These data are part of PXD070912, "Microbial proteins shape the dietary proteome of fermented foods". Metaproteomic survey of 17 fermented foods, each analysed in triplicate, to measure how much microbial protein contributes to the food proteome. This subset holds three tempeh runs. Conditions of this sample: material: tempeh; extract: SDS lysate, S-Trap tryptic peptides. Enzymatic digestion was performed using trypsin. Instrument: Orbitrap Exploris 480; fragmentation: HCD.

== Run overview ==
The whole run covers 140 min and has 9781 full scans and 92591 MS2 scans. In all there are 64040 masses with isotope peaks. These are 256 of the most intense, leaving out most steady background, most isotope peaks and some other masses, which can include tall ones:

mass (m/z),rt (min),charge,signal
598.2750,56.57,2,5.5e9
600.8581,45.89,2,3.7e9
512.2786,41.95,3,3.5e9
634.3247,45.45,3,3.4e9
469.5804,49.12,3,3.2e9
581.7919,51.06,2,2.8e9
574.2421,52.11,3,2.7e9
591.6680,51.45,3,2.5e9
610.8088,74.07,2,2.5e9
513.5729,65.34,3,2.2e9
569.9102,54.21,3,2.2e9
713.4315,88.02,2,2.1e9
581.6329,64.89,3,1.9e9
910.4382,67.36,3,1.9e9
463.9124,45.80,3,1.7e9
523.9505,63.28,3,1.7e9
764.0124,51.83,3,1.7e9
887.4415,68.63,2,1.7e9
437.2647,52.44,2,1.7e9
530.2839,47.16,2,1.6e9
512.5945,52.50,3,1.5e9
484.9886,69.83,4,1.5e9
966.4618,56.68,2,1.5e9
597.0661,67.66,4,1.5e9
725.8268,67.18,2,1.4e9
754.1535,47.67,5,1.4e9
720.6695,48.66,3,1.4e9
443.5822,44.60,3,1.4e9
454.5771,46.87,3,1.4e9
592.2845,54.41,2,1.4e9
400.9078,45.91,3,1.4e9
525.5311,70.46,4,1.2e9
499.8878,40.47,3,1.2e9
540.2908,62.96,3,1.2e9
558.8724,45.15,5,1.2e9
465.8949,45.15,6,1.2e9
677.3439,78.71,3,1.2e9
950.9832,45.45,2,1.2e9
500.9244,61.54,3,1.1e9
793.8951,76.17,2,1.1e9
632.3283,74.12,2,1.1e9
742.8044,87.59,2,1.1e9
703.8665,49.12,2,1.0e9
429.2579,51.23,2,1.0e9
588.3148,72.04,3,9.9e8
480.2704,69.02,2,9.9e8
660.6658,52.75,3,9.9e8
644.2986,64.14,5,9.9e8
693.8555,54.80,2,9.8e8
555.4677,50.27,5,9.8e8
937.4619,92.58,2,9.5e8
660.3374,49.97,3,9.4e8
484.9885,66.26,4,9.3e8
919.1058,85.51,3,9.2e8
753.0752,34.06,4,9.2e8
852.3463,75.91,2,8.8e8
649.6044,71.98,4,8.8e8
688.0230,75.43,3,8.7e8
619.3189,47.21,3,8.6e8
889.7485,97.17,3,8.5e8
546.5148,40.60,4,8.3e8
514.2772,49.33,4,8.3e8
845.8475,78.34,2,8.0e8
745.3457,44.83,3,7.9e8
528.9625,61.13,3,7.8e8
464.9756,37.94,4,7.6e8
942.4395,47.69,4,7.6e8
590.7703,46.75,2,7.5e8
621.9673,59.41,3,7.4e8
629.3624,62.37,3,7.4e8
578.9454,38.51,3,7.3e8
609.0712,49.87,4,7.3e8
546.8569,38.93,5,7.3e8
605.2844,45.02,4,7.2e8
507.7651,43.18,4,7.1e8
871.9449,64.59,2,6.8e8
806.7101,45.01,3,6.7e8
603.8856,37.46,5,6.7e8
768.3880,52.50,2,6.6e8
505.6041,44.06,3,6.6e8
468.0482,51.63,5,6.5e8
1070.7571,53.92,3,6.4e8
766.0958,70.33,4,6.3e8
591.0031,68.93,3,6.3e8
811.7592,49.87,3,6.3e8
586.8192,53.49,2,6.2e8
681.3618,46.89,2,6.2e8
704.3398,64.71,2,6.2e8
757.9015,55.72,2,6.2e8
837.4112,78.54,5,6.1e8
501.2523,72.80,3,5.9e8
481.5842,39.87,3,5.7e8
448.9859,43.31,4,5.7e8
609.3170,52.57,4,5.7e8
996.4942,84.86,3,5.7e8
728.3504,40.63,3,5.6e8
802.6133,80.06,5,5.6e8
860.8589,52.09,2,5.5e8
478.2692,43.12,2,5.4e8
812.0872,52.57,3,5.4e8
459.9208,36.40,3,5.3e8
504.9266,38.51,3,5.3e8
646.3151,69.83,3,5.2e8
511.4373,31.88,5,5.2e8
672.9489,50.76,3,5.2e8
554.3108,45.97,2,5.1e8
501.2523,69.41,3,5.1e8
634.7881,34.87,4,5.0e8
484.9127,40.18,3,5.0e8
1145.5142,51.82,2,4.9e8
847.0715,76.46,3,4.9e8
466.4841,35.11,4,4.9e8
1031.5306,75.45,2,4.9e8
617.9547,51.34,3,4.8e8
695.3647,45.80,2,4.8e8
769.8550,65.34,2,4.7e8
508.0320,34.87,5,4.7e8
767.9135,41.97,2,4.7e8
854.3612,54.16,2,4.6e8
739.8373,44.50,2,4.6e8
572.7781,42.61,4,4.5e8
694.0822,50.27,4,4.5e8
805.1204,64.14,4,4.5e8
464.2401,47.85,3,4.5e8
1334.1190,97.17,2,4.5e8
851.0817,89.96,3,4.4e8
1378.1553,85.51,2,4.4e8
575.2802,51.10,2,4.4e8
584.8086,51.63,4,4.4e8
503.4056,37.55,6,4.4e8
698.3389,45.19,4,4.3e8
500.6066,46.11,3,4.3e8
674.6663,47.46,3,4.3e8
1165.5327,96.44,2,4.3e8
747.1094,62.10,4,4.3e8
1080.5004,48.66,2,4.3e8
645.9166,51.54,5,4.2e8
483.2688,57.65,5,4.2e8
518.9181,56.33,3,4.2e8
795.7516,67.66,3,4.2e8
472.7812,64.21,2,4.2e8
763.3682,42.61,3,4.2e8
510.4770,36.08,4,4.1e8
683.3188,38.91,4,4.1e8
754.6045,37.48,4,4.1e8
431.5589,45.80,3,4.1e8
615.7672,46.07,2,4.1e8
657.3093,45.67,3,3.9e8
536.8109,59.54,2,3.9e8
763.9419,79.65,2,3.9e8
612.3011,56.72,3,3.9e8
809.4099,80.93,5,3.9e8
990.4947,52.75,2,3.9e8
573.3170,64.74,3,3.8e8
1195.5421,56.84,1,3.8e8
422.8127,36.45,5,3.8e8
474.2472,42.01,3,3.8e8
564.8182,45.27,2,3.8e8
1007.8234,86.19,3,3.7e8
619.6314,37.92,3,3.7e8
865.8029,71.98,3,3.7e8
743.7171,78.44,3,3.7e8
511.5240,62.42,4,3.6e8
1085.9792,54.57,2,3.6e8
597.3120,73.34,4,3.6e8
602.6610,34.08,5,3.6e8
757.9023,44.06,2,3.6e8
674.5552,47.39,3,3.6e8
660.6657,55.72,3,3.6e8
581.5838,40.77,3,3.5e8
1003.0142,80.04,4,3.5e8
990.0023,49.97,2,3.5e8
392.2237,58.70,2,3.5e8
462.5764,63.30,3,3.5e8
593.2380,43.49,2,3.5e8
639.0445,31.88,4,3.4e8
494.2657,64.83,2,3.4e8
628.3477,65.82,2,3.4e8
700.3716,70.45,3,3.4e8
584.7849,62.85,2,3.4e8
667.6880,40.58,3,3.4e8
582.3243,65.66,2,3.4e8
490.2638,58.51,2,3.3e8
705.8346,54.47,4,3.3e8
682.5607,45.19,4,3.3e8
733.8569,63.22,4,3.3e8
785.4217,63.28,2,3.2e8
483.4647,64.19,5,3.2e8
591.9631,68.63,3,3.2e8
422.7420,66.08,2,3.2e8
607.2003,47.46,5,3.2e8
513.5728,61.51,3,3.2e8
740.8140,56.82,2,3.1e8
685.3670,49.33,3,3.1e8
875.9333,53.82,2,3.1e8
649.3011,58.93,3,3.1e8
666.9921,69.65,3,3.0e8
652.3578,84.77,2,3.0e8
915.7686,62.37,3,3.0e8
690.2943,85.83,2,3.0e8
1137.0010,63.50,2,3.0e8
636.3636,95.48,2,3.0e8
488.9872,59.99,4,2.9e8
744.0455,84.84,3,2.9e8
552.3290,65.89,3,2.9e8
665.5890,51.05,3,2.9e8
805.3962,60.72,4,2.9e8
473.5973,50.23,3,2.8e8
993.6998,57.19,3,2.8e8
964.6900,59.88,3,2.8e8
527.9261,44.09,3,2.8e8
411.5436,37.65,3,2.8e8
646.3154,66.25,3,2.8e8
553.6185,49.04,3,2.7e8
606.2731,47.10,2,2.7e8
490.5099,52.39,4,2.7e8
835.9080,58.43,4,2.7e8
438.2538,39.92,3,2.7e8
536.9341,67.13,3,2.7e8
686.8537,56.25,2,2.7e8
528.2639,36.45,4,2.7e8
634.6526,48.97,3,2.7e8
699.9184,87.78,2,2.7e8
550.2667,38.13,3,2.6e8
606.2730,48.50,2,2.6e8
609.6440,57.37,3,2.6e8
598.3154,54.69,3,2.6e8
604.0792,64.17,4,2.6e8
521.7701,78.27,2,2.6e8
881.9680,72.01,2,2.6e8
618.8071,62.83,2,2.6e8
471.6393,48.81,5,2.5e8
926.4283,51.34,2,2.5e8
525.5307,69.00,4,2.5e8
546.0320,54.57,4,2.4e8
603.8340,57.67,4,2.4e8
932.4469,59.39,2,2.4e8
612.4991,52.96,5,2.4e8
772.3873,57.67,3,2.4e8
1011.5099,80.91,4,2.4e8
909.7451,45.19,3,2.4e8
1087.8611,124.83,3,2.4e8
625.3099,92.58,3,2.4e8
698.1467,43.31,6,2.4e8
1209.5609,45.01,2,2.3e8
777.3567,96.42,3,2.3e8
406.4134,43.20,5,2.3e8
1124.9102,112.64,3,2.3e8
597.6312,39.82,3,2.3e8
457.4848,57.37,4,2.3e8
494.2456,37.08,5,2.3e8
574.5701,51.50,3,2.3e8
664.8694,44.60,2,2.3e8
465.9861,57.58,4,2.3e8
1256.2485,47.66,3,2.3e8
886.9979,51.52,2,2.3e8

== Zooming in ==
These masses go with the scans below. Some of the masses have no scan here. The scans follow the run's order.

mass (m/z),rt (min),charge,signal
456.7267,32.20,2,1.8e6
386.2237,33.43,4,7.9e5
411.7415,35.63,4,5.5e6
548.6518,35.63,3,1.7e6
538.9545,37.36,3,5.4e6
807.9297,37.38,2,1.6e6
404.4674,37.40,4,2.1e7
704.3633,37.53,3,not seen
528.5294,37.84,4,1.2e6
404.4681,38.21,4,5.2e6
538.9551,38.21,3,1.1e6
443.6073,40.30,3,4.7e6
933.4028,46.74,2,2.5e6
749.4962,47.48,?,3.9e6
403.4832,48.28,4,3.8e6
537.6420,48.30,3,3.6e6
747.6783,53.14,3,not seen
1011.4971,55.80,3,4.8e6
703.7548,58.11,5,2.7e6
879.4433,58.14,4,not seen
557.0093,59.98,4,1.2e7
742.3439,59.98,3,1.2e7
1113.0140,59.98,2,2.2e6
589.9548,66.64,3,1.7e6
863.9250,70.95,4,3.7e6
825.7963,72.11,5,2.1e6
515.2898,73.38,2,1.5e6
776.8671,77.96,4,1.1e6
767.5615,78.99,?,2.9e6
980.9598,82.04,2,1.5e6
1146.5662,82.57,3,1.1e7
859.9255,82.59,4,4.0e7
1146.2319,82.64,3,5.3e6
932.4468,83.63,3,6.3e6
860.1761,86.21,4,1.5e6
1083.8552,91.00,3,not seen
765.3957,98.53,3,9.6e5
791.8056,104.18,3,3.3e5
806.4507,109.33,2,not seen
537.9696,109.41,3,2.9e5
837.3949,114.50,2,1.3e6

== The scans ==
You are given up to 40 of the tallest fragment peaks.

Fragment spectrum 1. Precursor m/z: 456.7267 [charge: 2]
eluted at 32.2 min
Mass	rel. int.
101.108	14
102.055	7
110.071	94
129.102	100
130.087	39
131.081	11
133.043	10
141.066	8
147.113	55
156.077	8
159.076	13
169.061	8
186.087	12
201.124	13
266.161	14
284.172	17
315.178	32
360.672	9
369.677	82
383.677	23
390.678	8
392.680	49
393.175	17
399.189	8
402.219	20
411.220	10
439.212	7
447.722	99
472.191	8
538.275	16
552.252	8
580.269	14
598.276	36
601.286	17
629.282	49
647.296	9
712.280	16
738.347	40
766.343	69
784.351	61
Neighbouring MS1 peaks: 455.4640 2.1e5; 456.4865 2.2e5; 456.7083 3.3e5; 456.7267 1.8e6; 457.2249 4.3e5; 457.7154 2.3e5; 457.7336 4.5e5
Assignment: ASRPGC(+57.02)HK (fairly high, 95%)
Annotation: 101.108 immonium K | 110.071 immonium H | 129.102 y1-H2O | 130.087 y1-NH3 | 131.081 a2 | 133.043 immonium C(cam) | 141.066 b2-H2O | 147.113 y1 | 159.076 b2 | 266.161 y2-H2O | 284.172 y2 | 315.178 b3 | 383.677 b7^2 | 447.722 prec-H2O^2 | 598.276 y5 | 601.286 a6 | 629.282 b6 | 738.347 a7 | 766.343 b7

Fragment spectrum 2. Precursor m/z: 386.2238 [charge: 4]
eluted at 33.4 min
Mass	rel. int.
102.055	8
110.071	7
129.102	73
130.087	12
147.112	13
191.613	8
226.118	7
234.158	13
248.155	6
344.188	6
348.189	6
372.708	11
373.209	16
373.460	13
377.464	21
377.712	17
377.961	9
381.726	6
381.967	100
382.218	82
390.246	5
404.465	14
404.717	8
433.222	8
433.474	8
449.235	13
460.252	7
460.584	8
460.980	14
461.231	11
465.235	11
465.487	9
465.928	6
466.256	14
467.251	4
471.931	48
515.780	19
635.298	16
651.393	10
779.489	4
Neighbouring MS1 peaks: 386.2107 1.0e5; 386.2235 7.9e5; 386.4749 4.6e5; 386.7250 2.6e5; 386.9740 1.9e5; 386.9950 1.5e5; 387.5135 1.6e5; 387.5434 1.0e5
Assignment: KNRLPGLKGETSNK (high, 99%)
Annotation: 102.055 immonium E | 129.102 y1-H2O | 130.087 y1-NH3 | 147.112 y1 | 191.613 b3-NH3^2 | 226.118 b2-NH3 | 248.155 b4-NH3^2 | 344.188 y10^3 | 348.189 y3 | 381.967 prec-NH3^4 | 382.218 b3-NH3 | 390.246 b7^2 | 449.235 y4 | 465.928 b13^3 | 467.251 y9^2 | 471.931 y13^3 | 515.780 y10^2 | 635.298 y6 | 779.489 b7

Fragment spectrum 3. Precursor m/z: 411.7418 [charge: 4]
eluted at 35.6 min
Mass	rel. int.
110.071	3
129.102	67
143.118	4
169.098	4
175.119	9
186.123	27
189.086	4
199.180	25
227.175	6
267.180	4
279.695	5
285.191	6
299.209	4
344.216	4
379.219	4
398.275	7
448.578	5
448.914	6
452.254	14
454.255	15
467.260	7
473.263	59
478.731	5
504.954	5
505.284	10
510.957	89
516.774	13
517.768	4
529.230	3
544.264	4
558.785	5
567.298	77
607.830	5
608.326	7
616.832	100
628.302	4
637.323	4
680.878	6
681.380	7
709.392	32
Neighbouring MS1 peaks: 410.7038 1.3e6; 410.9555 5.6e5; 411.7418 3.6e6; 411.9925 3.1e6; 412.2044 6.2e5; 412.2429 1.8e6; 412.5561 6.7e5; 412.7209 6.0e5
Assignment: ILGKVTESEEVKRR (high, 99%)
Annotation: 175.119 y1 | 186.123 int(GK) | 199.180 a2 | 227.175 b2 | 279.695 y4^2 | 285.191 int(GKV) | 299.209 int(LGK) | 344.216 y5^2 | 398.275 int(LGKV) | 452.254 y7^2 | 454.255 y11^3 | 473.263 y12^3 | 510.957 y13^3 | 516.774 y8^2 | 558.785 y9-NH3^2 | 567.298 y9^2 | 607.830 y10-H2O^2 | 608.326 y10-H2O^2 isotope | 616.832 y10^2 | 680.878 y11^2 | 681.380 y11^2 isotope | 709.392 y12^2

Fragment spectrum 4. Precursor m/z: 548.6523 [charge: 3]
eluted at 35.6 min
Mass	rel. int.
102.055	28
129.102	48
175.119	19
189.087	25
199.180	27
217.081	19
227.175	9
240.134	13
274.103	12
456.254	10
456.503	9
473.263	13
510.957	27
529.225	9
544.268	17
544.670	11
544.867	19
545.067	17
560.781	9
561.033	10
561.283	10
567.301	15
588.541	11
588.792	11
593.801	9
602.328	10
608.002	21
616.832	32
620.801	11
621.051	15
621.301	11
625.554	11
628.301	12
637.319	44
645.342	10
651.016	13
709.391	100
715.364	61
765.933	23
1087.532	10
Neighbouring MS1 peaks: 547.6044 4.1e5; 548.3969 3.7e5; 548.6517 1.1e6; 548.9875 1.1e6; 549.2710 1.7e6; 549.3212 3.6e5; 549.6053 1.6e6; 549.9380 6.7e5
Same neutral mass as scan 3, at another charge and at about the same time. Recurring here: scan 3's b2, y1, y9^2, y10^2, y12^2, y12^3 and y13^3.
Assignment: ILGKVTESEEVKRR (fairly high, 90%)
Annotation: 102.055 immonium E | 175.119 y1 | 199.180 a2 | 227.175 b2 | 473.263 y12^3 | 510.957 y13^3 | 567.301 y9^2 | 616.832 y10^2 | 709.391 y12^2 | 765.933 y13^2

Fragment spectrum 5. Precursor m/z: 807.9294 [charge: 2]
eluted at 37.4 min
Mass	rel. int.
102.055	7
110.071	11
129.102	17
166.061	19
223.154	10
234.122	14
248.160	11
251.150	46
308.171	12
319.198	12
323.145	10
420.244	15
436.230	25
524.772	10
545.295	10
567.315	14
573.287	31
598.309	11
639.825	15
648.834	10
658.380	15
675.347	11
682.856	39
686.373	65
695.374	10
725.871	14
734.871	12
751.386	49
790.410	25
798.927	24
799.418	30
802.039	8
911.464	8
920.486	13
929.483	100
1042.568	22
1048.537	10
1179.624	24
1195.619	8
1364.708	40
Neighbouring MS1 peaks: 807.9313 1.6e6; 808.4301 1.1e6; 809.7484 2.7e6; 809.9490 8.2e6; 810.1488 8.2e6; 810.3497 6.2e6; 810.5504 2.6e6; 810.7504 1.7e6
Assignment: IHGQHLPHQFTATK (high, 99%)
Annotation: 110.071 immonium H | 129.102 y1-H2O | 223.154 a2 | 248.160 y2 | 251.150 b2 | 308.171 b3 | 319.198 y3 | 323.145 int(HGQ) | 420.244 y4 | 436.230 b4 | 524.772 b9^2 | 545.295 a5 | 567.315 y5 | 573.287 b5 | 598.309 b10^2 | 639.825 b11-H2O^2 | 648.834 b11^2 | 658.380 a6 | 675.347 b12-H2O^2 | 682.856 y12^2 | 686.373 b6 | 695.374 y6 | 725.871 b13-H2O^2 | 734.871 b13^2 | 751.386 y13^2 | 798.927 prec-H2O^2 | 799.418 prec-NH3^2 | 911.464 y8-H2O | 920.486 b8 | 929.483 y8 | 1042.568 y9 | 1048.537 b9 | 1179.624 y10 | 1195.619 b10 | 1364.708 y12

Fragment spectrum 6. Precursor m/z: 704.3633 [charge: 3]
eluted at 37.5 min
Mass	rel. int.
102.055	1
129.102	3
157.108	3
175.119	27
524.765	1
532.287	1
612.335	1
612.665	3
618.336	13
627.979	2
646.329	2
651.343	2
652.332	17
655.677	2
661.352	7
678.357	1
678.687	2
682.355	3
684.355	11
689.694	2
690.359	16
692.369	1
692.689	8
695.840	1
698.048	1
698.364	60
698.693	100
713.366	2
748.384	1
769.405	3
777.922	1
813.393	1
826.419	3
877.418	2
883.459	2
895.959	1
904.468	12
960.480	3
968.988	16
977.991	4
Assignment: EEGQIPRPRPQHPERER (low, 60%); alternatively other (low, 40%)
Annotation: 102.055 a1 | 157.108 y1-H2O | 175.119 y1 | 524.765 y8^2 | 532.287 b9^2 | 618.336 y15^3 | 651.343 y10^2 | 661.352 y16^3 | 698.364 prec-H2O^3 | 698.693 prec-NH3^3 | 713.366 b12^2 | 769.405 y12-NH3^2 | 777.922 y12^2 | 826.419 b14^2 | 895.959 b15-NH3^2 | 904.468 b15^2 | 960.480 b16-NH3^2 | 968.988 b16^2

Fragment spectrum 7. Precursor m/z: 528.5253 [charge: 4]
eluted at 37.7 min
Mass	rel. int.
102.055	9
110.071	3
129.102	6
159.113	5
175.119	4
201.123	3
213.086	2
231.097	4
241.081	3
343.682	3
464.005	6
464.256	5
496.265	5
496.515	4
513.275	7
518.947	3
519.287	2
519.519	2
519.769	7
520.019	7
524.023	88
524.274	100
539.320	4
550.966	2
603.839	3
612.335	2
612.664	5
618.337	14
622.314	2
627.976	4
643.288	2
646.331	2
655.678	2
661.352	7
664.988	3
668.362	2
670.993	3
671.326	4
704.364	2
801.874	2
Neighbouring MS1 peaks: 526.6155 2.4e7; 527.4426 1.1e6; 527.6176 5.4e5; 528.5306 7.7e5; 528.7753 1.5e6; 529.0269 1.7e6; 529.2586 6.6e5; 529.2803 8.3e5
Assignment: unidentified

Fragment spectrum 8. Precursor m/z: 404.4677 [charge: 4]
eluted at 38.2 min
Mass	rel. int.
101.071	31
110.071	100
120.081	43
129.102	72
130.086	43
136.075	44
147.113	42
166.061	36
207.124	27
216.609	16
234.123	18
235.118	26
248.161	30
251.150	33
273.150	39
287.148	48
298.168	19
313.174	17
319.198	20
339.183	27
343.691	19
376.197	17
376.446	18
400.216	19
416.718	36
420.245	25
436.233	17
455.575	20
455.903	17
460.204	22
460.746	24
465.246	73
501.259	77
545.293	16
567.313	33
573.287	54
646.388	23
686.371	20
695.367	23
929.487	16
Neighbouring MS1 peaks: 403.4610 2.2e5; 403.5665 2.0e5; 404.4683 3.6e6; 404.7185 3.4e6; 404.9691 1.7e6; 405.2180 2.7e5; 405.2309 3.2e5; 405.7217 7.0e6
Same neutral mass as scan 5, in a different charge state. Shared peaks include scan 5's b5, b6, y2, y3, y4, y5, y6 and y8.
Assignment: IHGQHLPHQFTATK (high, 99%)
Annotation: 101.071 immonium Q | 110.071 immonium H | 120.081 immonium F | 129.102 y1-H2O | 130.086 y1-NH3 | 147.113 y1 | 207.124 int(PH-CO) | 235.118 int(PH) | 248.161 y2 | 251.150 b2 | 287.148 b5^2 | 319.198 y3 | 339.183 y6-H2O^2 | 343.691 b6^2 | 376.197 y13^4 | 376.446 y13^4 isotope | 400.216 prec-NH3^4 | 416.718 y7^2 | 420.245 y4 | 436.233 b4 | 455.575 y12^3 | 460.204 int(HGQH) | 460.746 b8^2 | 465.246 y8^2 | 501.259 y13^3 | 545.293 a5 | 567.313 y5 | 573.287 b5 | 686.371 b6 | 695.367 y6 | 929.487 y8

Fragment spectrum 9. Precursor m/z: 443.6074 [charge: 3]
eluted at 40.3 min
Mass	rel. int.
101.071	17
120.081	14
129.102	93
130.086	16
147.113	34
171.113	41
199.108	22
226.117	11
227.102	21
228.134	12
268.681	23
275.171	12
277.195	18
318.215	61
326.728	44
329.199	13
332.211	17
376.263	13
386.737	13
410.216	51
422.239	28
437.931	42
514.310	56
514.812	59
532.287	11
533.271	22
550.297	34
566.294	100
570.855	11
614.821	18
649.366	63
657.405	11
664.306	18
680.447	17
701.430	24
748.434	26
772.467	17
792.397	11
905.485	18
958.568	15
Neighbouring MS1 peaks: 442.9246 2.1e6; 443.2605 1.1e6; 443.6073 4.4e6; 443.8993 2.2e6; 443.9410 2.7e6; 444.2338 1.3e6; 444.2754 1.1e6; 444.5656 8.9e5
Assignment: KNKPLVVQFQK (high, 99%)
Annotation: 101.071 immonium Q | 120.081 immonium F | 129.102 y1-H2O | 130.086 y1-NH3 | 147.113 y1 | 226.117 b2-NH3 | 275.171 y2 | 332.211 b6-NH3^2 | 422.239 y3 | 437.931 prec-NH3^3 | 532.287 y4-H2O | 533.271 y4-NH3 | 550.297 y4 | 649.366 y5 | 680.447 b6 | 748.434 y6 | 958.568 y8

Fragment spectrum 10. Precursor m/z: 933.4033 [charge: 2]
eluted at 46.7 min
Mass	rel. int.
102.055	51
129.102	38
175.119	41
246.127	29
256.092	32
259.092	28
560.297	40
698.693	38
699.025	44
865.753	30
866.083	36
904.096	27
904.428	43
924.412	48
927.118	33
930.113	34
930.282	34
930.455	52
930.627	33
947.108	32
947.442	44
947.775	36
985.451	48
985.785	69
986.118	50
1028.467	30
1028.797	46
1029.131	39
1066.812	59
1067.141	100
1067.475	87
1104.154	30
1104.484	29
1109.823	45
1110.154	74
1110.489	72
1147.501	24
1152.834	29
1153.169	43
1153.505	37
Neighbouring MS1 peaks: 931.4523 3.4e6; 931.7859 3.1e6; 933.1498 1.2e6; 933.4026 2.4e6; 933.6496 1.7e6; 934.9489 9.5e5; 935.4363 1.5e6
Assignment: unidentified

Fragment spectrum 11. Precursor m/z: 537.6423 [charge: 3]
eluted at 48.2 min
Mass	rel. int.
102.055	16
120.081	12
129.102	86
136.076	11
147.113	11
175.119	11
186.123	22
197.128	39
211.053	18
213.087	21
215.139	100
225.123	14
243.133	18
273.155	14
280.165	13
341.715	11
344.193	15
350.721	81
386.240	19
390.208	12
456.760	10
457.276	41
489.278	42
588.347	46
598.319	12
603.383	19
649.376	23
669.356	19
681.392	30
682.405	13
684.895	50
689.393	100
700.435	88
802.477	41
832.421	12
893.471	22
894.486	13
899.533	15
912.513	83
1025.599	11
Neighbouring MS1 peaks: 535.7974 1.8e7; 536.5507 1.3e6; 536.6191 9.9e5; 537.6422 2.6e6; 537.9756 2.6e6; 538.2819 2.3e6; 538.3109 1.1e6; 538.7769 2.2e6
Assignment: EIASGKIPDPGSLKAK (fairly high, 90%)
Annotation: 102.055 a1 | 129.102 y1-H2O | 147.113 y1 | 186.123 int(GK) | 213.087 int(PD) | 215.139 a2 | 225.123 b2-H2O | 243.133 b2 | 273.155 int(SGK) | 341.715 y7-H2O^2 | 344.193 int(ASGK) | 350.721 y7^2 | 386.240 int(SGKI) | 456.760 y9^2 | 603.383 y6 | 649.376 y13^2 | 681.392 b7-H2O | 684.895 y14^2 | 700.435 y7 | 893.471 b9-H2O | 912.513 y9 | 1025.599 y10

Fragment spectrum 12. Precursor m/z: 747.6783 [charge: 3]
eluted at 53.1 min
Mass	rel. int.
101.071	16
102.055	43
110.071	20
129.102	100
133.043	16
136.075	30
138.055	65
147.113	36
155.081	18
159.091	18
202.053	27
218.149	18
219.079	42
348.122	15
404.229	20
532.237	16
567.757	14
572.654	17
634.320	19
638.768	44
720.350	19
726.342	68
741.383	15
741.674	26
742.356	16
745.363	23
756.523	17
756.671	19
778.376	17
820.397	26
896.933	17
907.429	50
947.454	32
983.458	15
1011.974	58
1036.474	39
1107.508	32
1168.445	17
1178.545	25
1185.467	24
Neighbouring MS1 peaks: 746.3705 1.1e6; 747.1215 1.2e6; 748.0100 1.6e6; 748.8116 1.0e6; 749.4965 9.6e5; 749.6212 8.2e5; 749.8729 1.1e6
Assignment: AM(+15.99)ETGKDGKEAAESWTEWAK (high, 99%)
Annotation: 102.055 immonium E | 129.102 y1-H2O | 147.113 y1 | 155.081 b2-CH4SO | 159.091 immonium W | 218.149 y2 | 219.079 b2 | 348.122 b3 | 404.229 y3 | 532.237 b10^2 | 567.757 b11^2 | 634.320 y5 | 726.342 prec-CH4SO^3 | 741.674 prec-H2O^3 | 820.397 y6 | 896.933 y16^2 | 907.429 y7 | 947.454 y17^2 | 1011.974 y18^2 | 1036.474 y8 | 1107.508 y9 | 1178.545 y10

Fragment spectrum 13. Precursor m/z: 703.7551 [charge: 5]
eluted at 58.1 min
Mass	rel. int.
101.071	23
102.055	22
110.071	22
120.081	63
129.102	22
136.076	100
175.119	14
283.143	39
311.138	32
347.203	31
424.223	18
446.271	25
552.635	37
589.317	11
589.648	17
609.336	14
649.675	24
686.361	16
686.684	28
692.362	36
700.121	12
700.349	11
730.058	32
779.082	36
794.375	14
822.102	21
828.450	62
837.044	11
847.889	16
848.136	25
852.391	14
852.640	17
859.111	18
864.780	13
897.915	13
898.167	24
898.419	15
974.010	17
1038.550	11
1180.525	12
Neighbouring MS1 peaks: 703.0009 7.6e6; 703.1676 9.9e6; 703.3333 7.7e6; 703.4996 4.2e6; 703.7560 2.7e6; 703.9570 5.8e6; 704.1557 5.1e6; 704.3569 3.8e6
Assignment: FYLAGNQEQEFLQYQPQKQQGGTQSQKGKR (fairly high, 90%)
Annotation: 101.071 immonium Q | 102.055 immonium E | 120.081 immonium F | 136.076 immonium Y | 175.119 y1 | 283.143 a2 | 311.138 b2 | 424.223 b3 | 552.635 y15^3 | 649.675 y17^3 | 692.362 y18^3 | 700.349 prec-NH3^5 | 730.058 y19^3 | 779.082 y20^3 | 794.375 b7 | 828.450 y15^2 | 864.780 y22^3 | 974.010 y17^2 | 1180.525 b10
Likely co-fragmented peptide: HYDDQGRKVDEYGNVEKQTDEYGNPVHAASVTYVATR, 6+, precursor 702.83. Ions: 347.203 y3 | 446.271 y4 | 609.336 y5 | 1038.550 y10

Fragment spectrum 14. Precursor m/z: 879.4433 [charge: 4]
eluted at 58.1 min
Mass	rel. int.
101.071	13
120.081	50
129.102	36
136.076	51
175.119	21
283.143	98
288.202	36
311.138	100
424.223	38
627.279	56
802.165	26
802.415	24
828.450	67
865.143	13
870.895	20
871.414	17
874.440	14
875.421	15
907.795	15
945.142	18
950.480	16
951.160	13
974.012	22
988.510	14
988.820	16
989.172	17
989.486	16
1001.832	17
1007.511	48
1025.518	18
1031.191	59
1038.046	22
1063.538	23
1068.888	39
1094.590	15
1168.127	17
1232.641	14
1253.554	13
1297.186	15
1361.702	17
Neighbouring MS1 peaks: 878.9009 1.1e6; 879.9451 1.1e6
Same neutral mass as scan 13, in a different charge state and at about the same time. The peaks in common include scan 13's b2, b3, y1, y15^2 and y17^2.
Assignment: FYLAGNQEQEFLQYQPQKQQGGTQSQKGKR (fairly high, 90%)
Annotation: 101.071 immonium Q | 120.081 immonium F | 136.076 immonium Y | 175.119 y1 | 283.143 a2 | 311.138 b2 | 424.223 b3 | 828.450 y15^2 | 907.795 y23^3 | 950.480 y24^3 | 974.012 y17^2 | 988.510 y25^3 | 1007.511 y26^3 | 1031.191 y27^3 | 1038.046 y18^2 | 1068.888 y28^3 | 1094.590 y19^2 | 1168.127 y20^2 | 1232.641 y21^2

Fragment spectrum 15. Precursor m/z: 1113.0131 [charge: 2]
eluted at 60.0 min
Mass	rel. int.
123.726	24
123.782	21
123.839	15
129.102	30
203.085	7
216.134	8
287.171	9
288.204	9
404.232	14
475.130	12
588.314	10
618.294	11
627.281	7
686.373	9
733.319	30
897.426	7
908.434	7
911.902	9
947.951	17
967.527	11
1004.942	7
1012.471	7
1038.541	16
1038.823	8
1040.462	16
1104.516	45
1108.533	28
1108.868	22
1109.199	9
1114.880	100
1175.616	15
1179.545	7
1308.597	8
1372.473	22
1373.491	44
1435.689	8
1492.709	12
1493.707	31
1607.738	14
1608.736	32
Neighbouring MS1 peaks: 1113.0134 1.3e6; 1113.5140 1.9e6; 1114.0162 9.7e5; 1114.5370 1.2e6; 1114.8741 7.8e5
Assignment: AMETGKDGKEAAESWTEWAK (fairly high, 90%)
Annotation: 129.102 y1-H2O | 203.085 b2 | 404.232 y3 | 618.294 b6 | 733.319 b7 | 1435.689 y12 | 1492.709 y13 | 1607.738 y14

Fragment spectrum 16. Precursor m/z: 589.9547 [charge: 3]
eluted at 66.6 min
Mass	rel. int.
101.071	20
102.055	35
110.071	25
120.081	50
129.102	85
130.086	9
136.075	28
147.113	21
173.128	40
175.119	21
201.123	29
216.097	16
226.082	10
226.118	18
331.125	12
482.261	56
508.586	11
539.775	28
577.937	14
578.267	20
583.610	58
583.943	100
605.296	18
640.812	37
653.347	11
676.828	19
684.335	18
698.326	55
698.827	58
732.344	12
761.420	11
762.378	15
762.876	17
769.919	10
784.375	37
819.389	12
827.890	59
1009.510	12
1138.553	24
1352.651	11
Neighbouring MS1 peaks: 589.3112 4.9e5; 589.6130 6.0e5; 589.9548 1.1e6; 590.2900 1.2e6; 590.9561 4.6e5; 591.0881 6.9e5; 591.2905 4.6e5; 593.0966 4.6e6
Assignment: ISSQDVEENIC(+57.02)KFAK (high, 99%)
Annotation: 101.071 immonium Q | 102.055 immonium E | 120.081 immonium F | 129.102 y1-H2O | 130.086 y1-NH3 | 147.113 y1 | 173.128 a2 | 201.123 b2 | 331.125 int(SQD) | 653.347 y5 | 676.828 y11^2 | 732.344 y12-NH3^2 | 784.375 y13^2 | 827.890 y14^2 | 1009.510 y8 | 1138.553 y9 | 1352.651 y11

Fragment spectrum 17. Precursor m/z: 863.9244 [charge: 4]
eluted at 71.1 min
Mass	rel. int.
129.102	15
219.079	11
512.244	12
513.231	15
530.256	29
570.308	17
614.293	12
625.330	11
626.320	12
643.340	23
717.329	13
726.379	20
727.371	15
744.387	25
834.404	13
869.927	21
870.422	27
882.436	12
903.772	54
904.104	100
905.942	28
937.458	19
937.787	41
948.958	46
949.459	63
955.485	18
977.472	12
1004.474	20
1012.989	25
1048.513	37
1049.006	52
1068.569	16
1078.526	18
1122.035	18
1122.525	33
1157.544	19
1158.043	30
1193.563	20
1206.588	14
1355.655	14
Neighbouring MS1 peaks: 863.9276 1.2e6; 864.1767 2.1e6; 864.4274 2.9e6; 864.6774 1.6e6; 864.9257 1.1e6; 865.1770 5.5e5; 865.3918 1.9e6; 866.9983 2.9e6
Assignment: ATGSNVITPGGLAAM(+15.99)AQSAAAYNADC(+57.02)KLDQDKVK (fairly high, 90%)
Annotation: 129.102 y1-H2O | 219.079 int(AM(+15.99)) | 512.244 b6-H2O | 513.231 b6-NH3 | 530.256 b6 | 625.330 b7-H2O | 626.320 b7-NH3 | 643.340 b7 | 726.379 b8-H2O | 744.387 b8 | 834.404 y14^2 | 869.927 y15^2 | 870.422 y15^2 isotope | 903.772 y26^3 | 904.104 y26^3 isotope | 937.458 y27^3 | 937.787 y27^3 isotope | 948.958 y17^2 | 949.459 y17^2 isotope | 955.485 b11 | 1004.474 y18-NH3^2 | 1012.989 y18^2 | 1048.513 y19^2 | 1049.006 y19^2 isotope | 1068.569 b12 | 1122.035 y20^2 | 1157.544 y21^2 | 1158.043 y21^2 isotope

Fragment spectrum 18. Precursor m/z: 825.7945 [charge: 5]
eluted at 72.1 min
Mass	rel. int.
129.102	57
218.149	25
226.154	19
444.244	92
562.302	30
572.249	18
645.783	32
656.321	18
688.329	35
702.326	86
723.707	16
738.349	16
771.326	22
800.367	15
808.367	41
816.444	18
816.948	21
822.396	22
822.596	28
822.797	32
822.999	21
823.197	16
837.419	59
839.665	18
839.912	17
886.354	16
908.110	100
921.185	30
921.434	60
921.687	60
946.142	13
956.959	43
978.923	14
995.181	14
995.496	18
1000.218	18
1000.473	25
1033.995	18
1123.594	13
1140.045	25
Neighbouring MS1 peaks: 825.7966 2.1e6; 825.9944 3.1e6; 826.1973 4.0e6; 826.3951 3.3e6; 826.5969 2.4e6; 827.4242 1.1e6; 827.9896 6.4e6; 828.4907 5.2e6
Assignment: KPEDWDDKEFIPDPEDKKPEGYDDIPKELPDPEAK (fairly high, 90%)
Annotation: 129.102 y1-H2O | 218.149 y2 | 226.154 b2 | 444.244 y4 | 562.302 y10^2 | 572.249 b9^2 | 645.783 b10^2 | 656.321 y6 | 702.326 b11^2 | 723.707 y19^3 | 738.349 b18^3 | 771.326 b6 | 808.367 b13^2 | 822.396 prec-NH3^5 | 822.596 prec-NH3^5 isotope | 822.797 prec-NH3^5 2nd isotope | 822.999 prec-NH3^5 3rd isotope | 837.419 y22^3 | 886.354 b7 | 908.110 y24^3 | 956.959 y17^2 | 978.923 b16^2 | 1123.594 y10

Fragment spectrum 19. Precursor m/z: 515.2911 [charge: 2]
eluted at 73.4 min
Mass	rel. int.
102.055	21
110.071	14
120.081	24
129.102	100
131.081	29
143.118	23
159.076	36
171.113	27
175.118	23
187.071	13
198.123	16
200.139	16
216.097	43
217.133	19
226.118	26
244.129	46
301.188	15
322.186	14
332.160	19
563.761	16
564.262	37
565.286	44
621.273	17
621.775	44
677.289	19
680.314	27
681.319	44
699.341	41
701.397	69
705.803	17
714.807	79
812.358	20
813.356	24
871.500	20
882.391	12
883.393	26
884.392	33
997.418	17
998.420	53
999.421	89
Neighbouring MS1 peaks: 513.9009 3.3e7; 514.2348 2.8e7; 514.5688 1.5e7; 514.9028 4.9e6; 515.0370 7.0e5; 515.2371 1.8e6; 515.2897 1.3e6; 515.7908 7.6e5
Assignment: ASGLPWTVAK (low, 50%); alternatively SAGLPWSLAK (very low, 10%); alternatively other (low, 40%)
Annotation (first sequence): 129.102 y1-H2O | 131.081 a2 | 159.076 b2 | 200.139 y2-H2O | 216.097 b3 | 701.397 y6 | 871.500 y8

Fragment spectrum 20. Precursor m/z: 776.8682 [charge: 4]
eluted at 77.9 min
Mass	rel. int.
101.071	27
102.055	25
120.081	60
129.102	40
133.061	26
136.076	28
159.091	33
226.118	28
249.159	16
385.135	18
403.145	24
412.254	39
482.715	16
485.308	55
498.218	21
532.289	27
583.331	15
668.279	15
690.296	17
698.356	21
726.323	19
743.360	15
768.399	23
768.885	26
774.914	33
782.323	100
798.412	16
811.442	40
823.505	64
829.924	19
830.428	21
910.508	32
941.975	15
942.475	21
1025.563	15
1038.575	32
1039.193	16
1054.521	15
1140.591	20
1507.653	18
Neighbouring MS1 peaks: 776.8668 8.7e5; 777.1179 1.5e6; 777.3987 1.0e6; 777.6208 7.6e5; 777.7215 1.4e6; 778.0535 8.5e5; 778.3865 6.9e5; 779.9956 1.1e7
Assignment: QGQHQQQEEEGGSVLSGFSKHFLAQSFN (low, 60%); alternatively other (low, 40%)
Annotation: 101.071 a1 | 102.055 immonium E | 120.081 immonium F | 133.061 y1 | 482.715 b8^2 | 690.296 b6-NH3 | 941.975 y18^2 | 942.475 y18^2 isotope

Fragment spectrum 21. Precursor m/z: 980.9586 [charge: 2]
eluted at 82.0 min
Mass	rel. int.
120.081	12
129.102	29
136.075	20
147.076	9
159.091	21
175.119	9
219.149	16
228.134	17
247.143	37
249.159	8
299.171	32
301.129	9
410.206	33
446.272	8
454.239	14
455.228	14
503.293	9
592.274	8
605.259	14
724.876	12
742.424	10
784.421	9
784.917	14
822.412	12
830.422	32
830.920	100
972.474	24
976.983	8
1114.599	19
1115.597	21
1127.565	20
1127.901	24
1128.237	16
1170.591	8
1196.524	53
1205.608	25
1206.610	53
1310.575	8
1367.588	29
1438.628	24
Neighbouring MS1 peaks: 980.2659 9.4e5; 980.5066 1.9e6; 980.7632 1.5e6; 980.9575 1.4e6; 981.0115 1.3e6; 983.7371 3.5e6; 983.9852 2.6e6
Assignment: VFYLAGNPDIEHPETMQ (high, 99%)
Annotation: 120.081 immonium F | 136.075 immonium Y | 147.076 y1 | 219.149 a2 | 247.143 b2 | 410.206 b3 | 592.274 int(PDIEH) | 605.259 y5 | 1196.524 y10 | 1310.575 y11 | 1367.588 y12 | 1438.628 y13

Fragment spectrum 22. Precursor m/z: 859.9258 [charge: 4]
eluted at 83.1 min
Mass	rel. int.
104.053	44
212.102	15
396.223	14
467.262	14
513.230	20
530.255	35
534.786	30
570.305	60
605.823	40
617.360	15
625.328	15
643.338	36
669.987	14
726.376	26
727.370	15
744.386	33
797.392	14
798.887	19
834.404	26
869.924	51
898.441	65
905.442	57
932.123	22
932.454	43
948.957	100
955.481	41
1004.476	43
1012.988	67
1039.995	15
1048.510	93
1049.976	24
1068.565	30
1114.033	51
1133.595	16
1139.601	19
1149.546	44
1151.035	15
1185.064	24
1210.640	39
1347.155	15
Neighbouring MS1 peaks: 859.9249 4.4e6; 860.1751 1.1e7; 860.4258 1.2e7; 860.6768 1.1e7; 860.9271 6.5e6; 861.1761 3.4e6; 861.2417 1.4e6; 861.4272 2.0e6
Relative to scan 17, the neutral mass is about 15.99 Da lighter. The peaks in common include scan 17's b8, b11, b12, y14^2, y15^2, y17^2, y18^2 and y19^2. Shifted by that mass, divided by the ion's charge: that scan's y20^2 to 1114.033, y21^2 to 1149.546, y26^3 to 898.441, y27^3 to 932.123.
Assignment: ATGSNVITPGGLAAMAQSAAAYNADC(+57.02)KLDQDKVK (fairly high, 90%)
Annotation: 104.053 immonium M | 212.102 b3-H2O | 396.223 int(PGGLA) | 467.262 int(PGGLAA) | 513.230 b6-NH3 | 530.255 b6 | 617.360 y5 | 625.328 b7-H2O | 643.338 b7 | 726.376 b8-H2O | 744.386 b8 | 798.887 y13^2 | 834.404 y14^2 | 869.924 y15^2 | 898.441 y26^3 | 905.442 y16^2 | 932.123 y27^3 | 932.454 y27^3 isotope | 948.957 y17^2 | 955.481 b11 | 1004.476 y18-NH3^2 | 1012.988 y18^2 | 1039.995 y19-NH3^2 | 1048.510 y19^2 | 1068.565 b12 | 1114.033 y20^2 | 1133.595 y9 | 1139.601 b13 | 1149.546 y21^2 | 1185.064 y22^2 | 1210.640 b14 | 1347.155 y26^2

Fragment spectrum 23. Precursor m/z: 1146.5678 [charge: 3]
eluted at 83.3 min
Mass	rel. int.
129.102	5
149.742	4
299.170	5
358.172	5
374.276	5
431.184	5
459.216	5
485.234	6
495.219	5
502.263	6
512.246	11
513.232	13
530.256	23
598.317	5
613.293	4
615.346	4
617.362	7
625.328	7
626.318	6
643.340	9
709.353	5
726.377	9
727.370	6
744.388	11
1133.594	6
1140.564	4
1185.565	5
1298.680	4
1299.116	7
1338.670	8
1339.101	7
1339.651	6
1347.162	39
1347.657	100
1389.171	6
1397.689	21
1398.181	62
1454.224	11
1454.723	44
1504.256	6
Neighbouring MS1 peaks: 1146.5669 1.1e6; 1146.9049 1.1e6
Assignment: ATGSNVITPGGLAAMAQSAAAYNADC(+57.02)KLDQDKVK at M+1 (very low, 25%); alternatively ATGSNVITPGGLAAMAQSAAAYN(+0.98)ADC(+57.02)KLDQDKVK (very low, 20%); alternatively ATGSNVITPGGLAAMAQ(+0.98)SAAAYNADC(+57.02)KLDQDKVK (very low, 5%); alternatively other (low, 50%)
Annotation (first sequence): 129.102 y1-H2O | 299.170 int(GGLA) | 358.172 int(GSNV) | 374.276 y3 | 431.184 b5 | 502.263 a6 | 512.246 b6-H2O | 513.232 b6-NH3 | 530.256 b6 | 615.346 a7 | 617.362 y5 | 625.328 b7-H2O | 626.318 b7-NH3 | 643.340 b7 | 726.377 b8-H2O | 727.370 b8-NH3 | 744.388 b8 | 1133.594 y9 | 1140.564 prec-NH3^3 | 1347.162 y26^2 | 1347.657 y26^2 isotope | 1389.171 y27-NH3^2 | 1397.689 y27^2 | 1398.181 y27^2 isotope | 1454.224 y28^2 | 1454.723 y28^2 isotope

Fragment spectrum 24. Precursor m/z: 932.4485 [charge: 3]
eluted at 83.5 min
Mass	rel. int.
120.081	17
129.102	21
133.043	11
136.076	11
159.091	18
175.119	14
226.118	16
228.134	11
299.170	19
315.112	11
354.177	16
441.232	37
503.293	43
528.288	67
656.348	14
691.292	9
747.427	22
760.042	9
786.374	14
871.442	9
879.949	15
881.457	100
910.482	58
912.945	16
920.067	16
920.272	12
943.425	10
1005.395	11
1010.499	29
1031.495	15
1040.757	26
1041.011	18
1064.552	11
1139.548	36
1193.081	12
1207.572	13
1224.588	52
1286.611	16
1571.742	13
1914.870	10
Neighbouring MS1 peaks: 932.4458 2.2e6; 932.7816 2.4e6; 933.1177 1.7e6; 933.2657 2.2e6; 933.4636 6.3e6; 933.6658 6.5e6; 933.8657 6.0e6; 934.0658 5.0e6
Assignment: KGIFGMIYPGC(+57.02)PSTFEEPQQPQQR (high, 99%)
Annotation: 120.081 immonium F | 133.043 immonium C(cam) | 136.076 immonium Y | 175.119 y1 | 226.118 int(PQ) | 315.112 int(PGC(+57.02)) | 354.177 int(PQQ) | 441.232 y7^2 | 503.293 b5 | 528.288 y4 | 656.348 y5 | 691.292 int(PSTFEE) | 747.427 b7 | 786.374 y13^2 | 881.457 y7 | 910.482 b8 | 943.425 y16^2 | 1010.499 y8 | 1064.552 b10 | 1139.548 y9 | 1207.572 b11-NH3 | 1224.588 b11 | 1286.611 y10 | 1571.742 y13 | 1914.870 b17

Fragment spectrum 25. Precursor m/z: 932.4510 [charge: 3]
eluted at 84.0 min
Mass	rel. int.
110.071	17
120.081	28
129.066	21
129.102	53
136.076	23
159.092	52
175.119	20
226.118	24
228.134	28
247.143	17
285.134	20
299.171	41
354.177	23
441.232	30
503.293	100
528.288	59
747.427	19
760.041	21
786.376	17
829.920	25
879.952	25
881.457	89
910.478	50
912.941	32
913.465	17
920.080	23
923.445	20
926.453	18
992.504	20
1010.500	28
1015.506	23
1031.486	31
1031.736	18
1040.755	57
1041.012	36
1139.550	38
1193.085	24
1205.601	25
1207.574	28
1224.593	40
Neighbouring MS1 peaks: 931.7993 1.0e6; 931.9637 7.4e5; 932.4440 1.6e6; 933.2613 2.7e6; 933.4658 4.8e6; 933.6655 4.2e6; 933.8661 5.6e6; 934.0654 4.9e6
Same precursor as scan 24 and at about the same time. Shared peaks include that scan's b11, y1, y4, y7, y7^2, y8, y9 and y13^2.
Assignment: KGIFGMIYPGC(+57.02)PSTFEEPQQPQQR (fairly high, 90%)
Annotation: 120.081 immonium F | 136.076 immonium Y | 175.119 y1 | 226.118 int(PQ) | 354.177 int(PQQ) | 441.232 y7^2 | 503.293 b5 | 528.288 y4 | 747.427 b7 | 786.376 y13^2 | 881.457 y7 | 910.478 b8 | 926.453 prec-H2O^3 | 1010.500 y8 | 1139.550 y9 | 1207.574 b11-NH3 | 1224.593 b11

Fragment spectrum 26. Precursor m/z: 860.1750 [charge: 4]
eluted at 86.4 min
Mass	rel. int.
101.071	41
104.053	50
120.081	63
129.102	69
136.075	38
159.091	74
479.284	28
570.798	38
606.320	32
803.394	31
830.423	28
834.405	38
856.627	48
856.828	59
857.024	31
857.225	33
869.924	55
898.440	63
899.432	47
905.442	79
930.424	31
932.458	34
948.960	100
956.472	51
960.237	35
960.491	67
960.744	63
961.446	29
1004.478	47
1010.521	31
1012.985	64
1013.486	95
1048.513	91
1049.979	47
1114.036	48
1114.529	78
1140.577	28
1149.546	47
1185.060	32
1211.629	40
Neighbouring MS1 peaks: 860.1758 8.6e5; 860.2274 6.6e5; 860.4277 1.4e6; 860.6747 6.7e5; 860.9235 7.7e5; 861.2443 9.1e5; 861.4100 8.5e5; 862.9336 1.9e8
Relative to scan 22, this peptide measures about 1.00 Da heavier. Shared peaks include that scan's y16^2, y17^2, y18^2, y19^2, y20^2, y21^2, y22^2 and y26^3. Shifted by that mass: that scan's b11 to 956.472, b13 to 1140.577, b14 to 1211.629.
Assignment: ATGSN(+0.98)VITPGGLAAMAQSAAAYNADC(+57.02)KLDQDKVK (medium, 75%); alternatively other (very low, 25%)
Annotation: 101.071 immonium Q | 104.053 immonium M | 129.102 y1-H2O | 136.075 immonium Y | 834.405 y14^2 | 869.924 y15^2 | 898.440 y26^3 | 899.432 b10 | 905.442 y16^2 | 948.960 y17^2 | 956.472 b11 | 1004.478 y18-NH3^2 | 1012.985 y18^2 | 1013.486 y18^2 isotope | 1048.513 y19^2 | 1114.036 y20^2 | 1114.529 y20^2 isotope | 1140.577 b13 | 1149.546 y21^2 | 1185.060 y22^2 | 1211.629 b14

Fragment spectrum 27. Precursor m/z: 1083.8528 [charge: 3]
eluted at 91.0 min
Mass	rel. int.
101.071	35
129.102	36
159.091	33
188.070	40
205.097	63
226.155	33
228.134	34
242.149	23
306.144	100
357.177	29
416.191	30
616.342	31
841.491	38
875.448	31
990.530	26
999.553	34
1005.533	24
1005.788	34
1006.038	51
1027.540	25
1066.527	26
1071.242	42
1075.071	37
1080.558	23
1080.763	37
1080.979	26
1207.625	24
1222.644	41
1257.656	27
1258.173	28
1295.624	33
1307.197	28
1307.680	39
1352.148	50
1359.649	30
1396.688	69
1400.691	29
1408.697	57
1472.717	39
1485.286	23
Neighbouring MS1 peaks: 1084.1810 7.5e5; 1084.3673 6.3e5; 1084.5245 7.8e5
Assignment: LNEC(+57.02)QLNNLNALEPDHRVESEGGLIQTW (fairly high, 90%)
Annotation: 101.071 immonium Q | 159.091 immonium W | 205.097 y1 | 228.134 b2 | 306.144 y2 | 357.177 b3 | 416.191 y3-H2O | 1295.624 b23^2 | 1352.148 b24^2 | 1408.697 b25^2 | 1472.717 b26^2

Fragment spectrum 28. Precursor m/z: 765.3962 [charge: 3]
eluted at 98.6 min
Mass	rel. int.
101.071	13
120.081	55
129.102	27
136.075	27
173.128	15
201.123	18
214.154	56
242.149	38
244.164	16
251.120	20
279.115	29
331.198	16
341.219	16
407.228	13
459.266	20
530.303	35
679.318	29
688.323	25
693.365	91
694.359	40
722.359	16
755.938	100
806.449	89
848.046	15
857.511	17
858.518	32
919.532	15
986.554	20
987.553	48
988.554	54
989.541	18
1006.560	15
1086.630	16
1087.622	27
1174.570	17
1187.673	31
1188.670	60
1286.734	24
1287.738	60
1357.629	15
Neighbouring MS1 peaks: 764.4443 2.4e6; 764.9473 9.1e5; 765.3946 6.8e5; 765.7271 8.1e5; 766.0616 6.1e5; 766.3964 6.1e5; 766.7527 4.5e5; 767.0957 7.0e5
Assignment: MFVPHYTLNANSIIYALNGR (fairly high, 90%)
Annotation: 120.081 immonium F | 136.075 immonium Y | 173.128 int(SI-CO) | 201.123 int(SI) | 251.120 a2 | 279.115 b2 | 459.266 y4 | 530.303 y5 | 679.318 b12-H2O^2 | 688.323 b12^2 | 693.365 y6 | 806.449 y7 | 919.532 y8 | 988.554 y9-H2O | 989.541 y9-NH3 | 1006.560 y9 | 1174.570 b10 | 1357.629 b12-H2O

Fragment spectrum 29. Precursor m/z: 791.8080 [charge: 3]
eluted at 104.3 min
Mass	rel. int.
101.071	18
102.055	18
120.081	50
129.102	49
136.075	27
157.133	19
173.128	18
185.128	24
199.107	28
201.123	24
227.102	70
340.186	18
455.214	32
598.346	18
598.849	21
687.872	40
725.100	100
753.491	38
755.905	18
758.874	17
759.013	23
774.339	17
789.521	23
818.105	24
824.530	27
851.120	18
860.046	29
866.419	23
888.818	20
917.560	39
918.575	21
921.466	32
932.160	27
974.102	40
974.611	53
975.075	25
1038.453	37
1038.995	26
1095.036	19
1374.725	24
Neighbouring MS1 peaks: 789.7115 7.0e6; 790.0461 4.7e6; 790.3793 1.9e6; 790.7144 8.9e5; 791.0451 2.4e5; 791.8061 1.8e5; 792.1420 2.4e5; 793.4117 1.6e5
Assignment: LSPELDAAAPVLATLKEPIIIAK (fairly high, 90%)
Annotation: 102.055 immonium E | 129.102 y1-H2O | 173.128 a2 | 201.123 b2 | 725.100 y21^3 | 753.491 y14^2 | 824.530 y16^2 | 860.046 y17^2 | 917.560 y18^2 | 974.102 y19^2 | 974.611 y19^2 isotope

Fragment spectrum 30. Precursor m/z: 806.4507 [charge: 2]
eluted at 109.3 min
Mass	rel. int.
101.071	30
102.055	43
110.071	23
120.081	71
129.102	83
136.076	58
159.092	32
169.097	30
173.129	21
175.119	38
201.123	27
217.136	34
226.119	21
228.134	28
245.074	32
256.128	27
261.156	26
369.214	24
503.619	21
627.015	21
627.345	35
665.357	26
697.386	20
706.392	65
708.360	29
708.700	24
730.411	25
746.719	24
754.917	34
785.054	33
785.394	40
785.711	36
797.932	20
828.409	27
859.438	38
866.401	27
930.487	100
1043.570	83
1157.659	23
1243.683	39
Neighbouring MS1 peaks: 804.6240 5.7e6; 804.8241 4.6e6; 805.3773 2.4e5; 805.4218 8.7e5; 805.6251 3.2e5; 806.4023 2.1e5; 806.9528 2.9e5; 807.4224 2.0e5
Assignment: LSPASLLAELNEIGGK (fairly high, 90%)
Annotation: 102.055 immonium E | 129.102 y1-H2O | 173.129 a2 | 201.123 b2 | 228.134 int(IGG) | 256.128 int(SPA) | 261.156 y3 | 369.214 b4 | 697.386 y14-H2O^2 | 706.392 y14^2 | 730.411 y7 | 797.932 prec-NH3^2 | 859.438 y8 | 930.487 y9 | 1043.570 y10 | 1243.683 y12

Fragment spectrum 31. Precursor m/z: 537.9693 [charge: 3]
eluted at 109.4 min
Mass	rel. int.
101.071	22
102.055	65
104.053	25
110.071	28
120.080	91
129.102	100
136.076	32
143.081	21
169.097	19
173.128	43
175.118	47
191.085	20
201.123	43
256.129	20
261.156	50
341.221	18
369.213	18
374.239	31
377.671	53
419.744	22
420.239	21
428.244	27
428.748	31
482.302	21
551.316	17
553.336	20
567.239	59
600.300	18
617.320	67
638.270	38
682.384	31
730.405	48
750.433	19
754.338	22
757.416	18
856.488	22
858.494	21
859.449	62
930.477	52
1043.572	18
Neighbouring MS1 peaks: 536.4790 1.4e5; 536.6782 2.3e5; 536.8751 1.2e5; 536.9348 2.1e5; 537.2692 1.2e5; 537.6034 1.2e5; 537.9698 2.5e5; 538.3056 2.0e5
Same neutral mass as scan 30, at another charge and at about the same time. Shared peaks include that scan's b2, b4, y3, y7, y8 and y10.
Assignment: LSPASLLAELNEIGGK (high, 99%)
Annotation: 102.055 immonium E | 129.102 y1-H2O | 173.128 a2 | 201.123 b2 | 256.129 int(SPA) | 261.156 y3 | 341.221 a4 | 369.213 b4 | 374.239 y4 | 551.316 b6-H2O | 553.336 int(PASLLA) | 600.300 y6-NH3 | 617.320 y6 | 730.405 y7 | 859.449 y8 | 1043.572 y10

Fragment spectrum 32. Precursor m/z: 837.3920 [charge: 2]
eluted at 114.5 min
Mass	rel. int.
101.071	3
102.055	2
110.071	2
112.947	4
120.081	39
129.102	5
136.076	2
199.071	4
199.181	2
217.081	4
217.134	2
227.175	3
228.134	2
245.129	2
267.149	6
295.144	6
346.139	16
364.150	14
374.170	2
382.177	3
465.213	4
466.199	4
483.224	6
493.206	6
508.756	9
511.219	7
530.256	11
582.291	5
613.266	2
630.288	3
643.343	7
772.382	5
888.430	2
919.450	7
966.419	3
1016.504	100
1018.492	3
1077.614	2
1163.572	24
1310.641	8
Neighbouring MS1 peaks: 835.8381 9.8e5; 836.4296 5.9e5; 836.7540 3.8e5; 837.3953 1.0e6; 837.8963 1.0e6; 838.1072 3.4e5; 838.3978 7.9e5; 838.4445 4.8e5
Assignment: ESFFFPFELPREE (high, 99%)
Annotation: 102.055 a1 | 120.081 immonium F | 199.071 b2-H2O | 217.081 b2 | 217.134 int(FP-CO) | 245.129 int(FP) | 267.149 int(FF-CO) | 295.144 int(FF) | 346.139 b3-H2O | 364.150 b3 | 374.170 int(PFE) | 382.177 int(SFF) | 483.224 a4 | 493.206 b4-H2O | 508.756 y8^2 | 511.219 b4 | 530.256 y4 | 582.291 y9^2 | 643.343 y5 | 772.382 y6 | 919.450 y7 | 1016.504 y8 | 1163.572 y9 | 1310.641 y10

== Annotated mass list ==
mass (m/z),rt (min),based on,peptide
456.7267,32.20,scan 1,ASRPGC(+57.02)HK
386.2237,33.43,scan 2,KNRLPGLKGETSNK
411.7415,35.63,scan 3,ILGKVTESEEVKRR
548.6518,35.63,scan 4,ILGKVTESEEVKRR
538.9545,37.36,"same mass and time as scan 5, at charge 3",IHGQHLPHQFTATK
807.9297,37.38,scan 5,IHGQHLPHQFTATK
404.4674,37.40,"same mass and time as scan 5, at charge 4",IHGQHLPHQFTATK
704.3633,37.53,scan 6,EEGQIPRPRPQHPERER (uncertain)
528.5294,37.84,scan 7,unlabelled
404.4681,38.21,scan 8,IHGQHLPHQFTATK
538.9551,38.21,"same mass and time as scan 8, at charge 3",IHGQHLPHQFTATK
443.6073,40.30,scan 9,KNKPLVVQFQK
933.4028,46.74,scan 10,unlabelled
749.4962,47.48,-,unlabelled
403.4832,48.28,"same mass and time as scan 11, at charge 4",EIASGKIPDPGSLKAK
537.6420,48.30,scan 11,EIASGKIPDPGSLKAK
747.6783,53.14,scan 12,AM(+15.99)ETGKDGKEAAESWTEWAK
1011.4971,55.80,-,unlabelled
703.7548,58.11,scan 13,FYLAGNQEQEFLQYQPQKQQGGTQSQKGKR
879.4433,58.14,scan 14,FYLAGNQEQEFLQYQPQKQQGGTQSQKGKR
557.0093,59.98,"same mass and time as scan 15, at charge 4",AMETGKDGKEAAESWTEWAK
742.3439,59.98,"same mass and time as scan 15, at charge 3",AMETGKDGKEAAESWTEWAK
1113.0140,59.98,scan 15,AMETGKDGKEAAESWTEWAK
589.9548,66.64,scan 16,ISSQDVEENIC(+57.02)KFAK
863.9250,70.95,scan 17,ATGSNVITPGGLAAM(+15.99)AQSAAAYNADC(+57.02)KLDQDKVK
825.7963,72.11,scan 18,KPEDWDDKEFIPDPEDKKPEGYDDIPKELPDPEAK
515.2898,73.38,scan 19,ASGLPWTVAK (uncertain)
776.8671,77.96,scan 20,QGQHQQQEEEGGSVLSGFSKHFLAQSFN (uncertain)
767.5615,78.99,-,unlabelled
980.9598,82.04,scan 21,VFYLAGNPDIEHPETMQ
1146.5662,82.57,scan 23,ATGSNVITPGGLAAMAQSAAAYNADC(+57.02)KLDQDKVK at M+1 (only a guess)
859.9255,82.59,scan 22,ATGSNVITPGGLAAMAQSAAAYNADC(+57.02)KLDQDKVK
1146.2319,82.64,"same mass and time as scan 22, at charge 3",ATGSNVITPGGLAAMAQSAAAYNADC(+57.02)KLDQDKVK
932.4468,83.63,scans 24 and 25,KGIFGMIYPGC(+57.02)PSTFEEPQQPQQR
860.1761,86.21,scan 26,ATGSN(+0.98)VITPGGLAAMAQSAAAYNADC(+57.02)KLDQDKVK (uncertain)
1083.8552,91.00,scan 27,LNEC(+57.02)QLNNLNALEPDHRVESEGGLIQTW
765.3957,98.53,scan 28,MFVPHYTLNANSIIYALNGR
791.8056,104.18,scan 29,LSPELDAAAPVLATLKEPIIIAK
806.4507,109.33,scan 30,LSPASLLAELNEIGGK
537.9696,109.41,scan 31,LSPASLLAELNEIGGK
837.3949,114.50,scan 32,ESFFFPFELPREE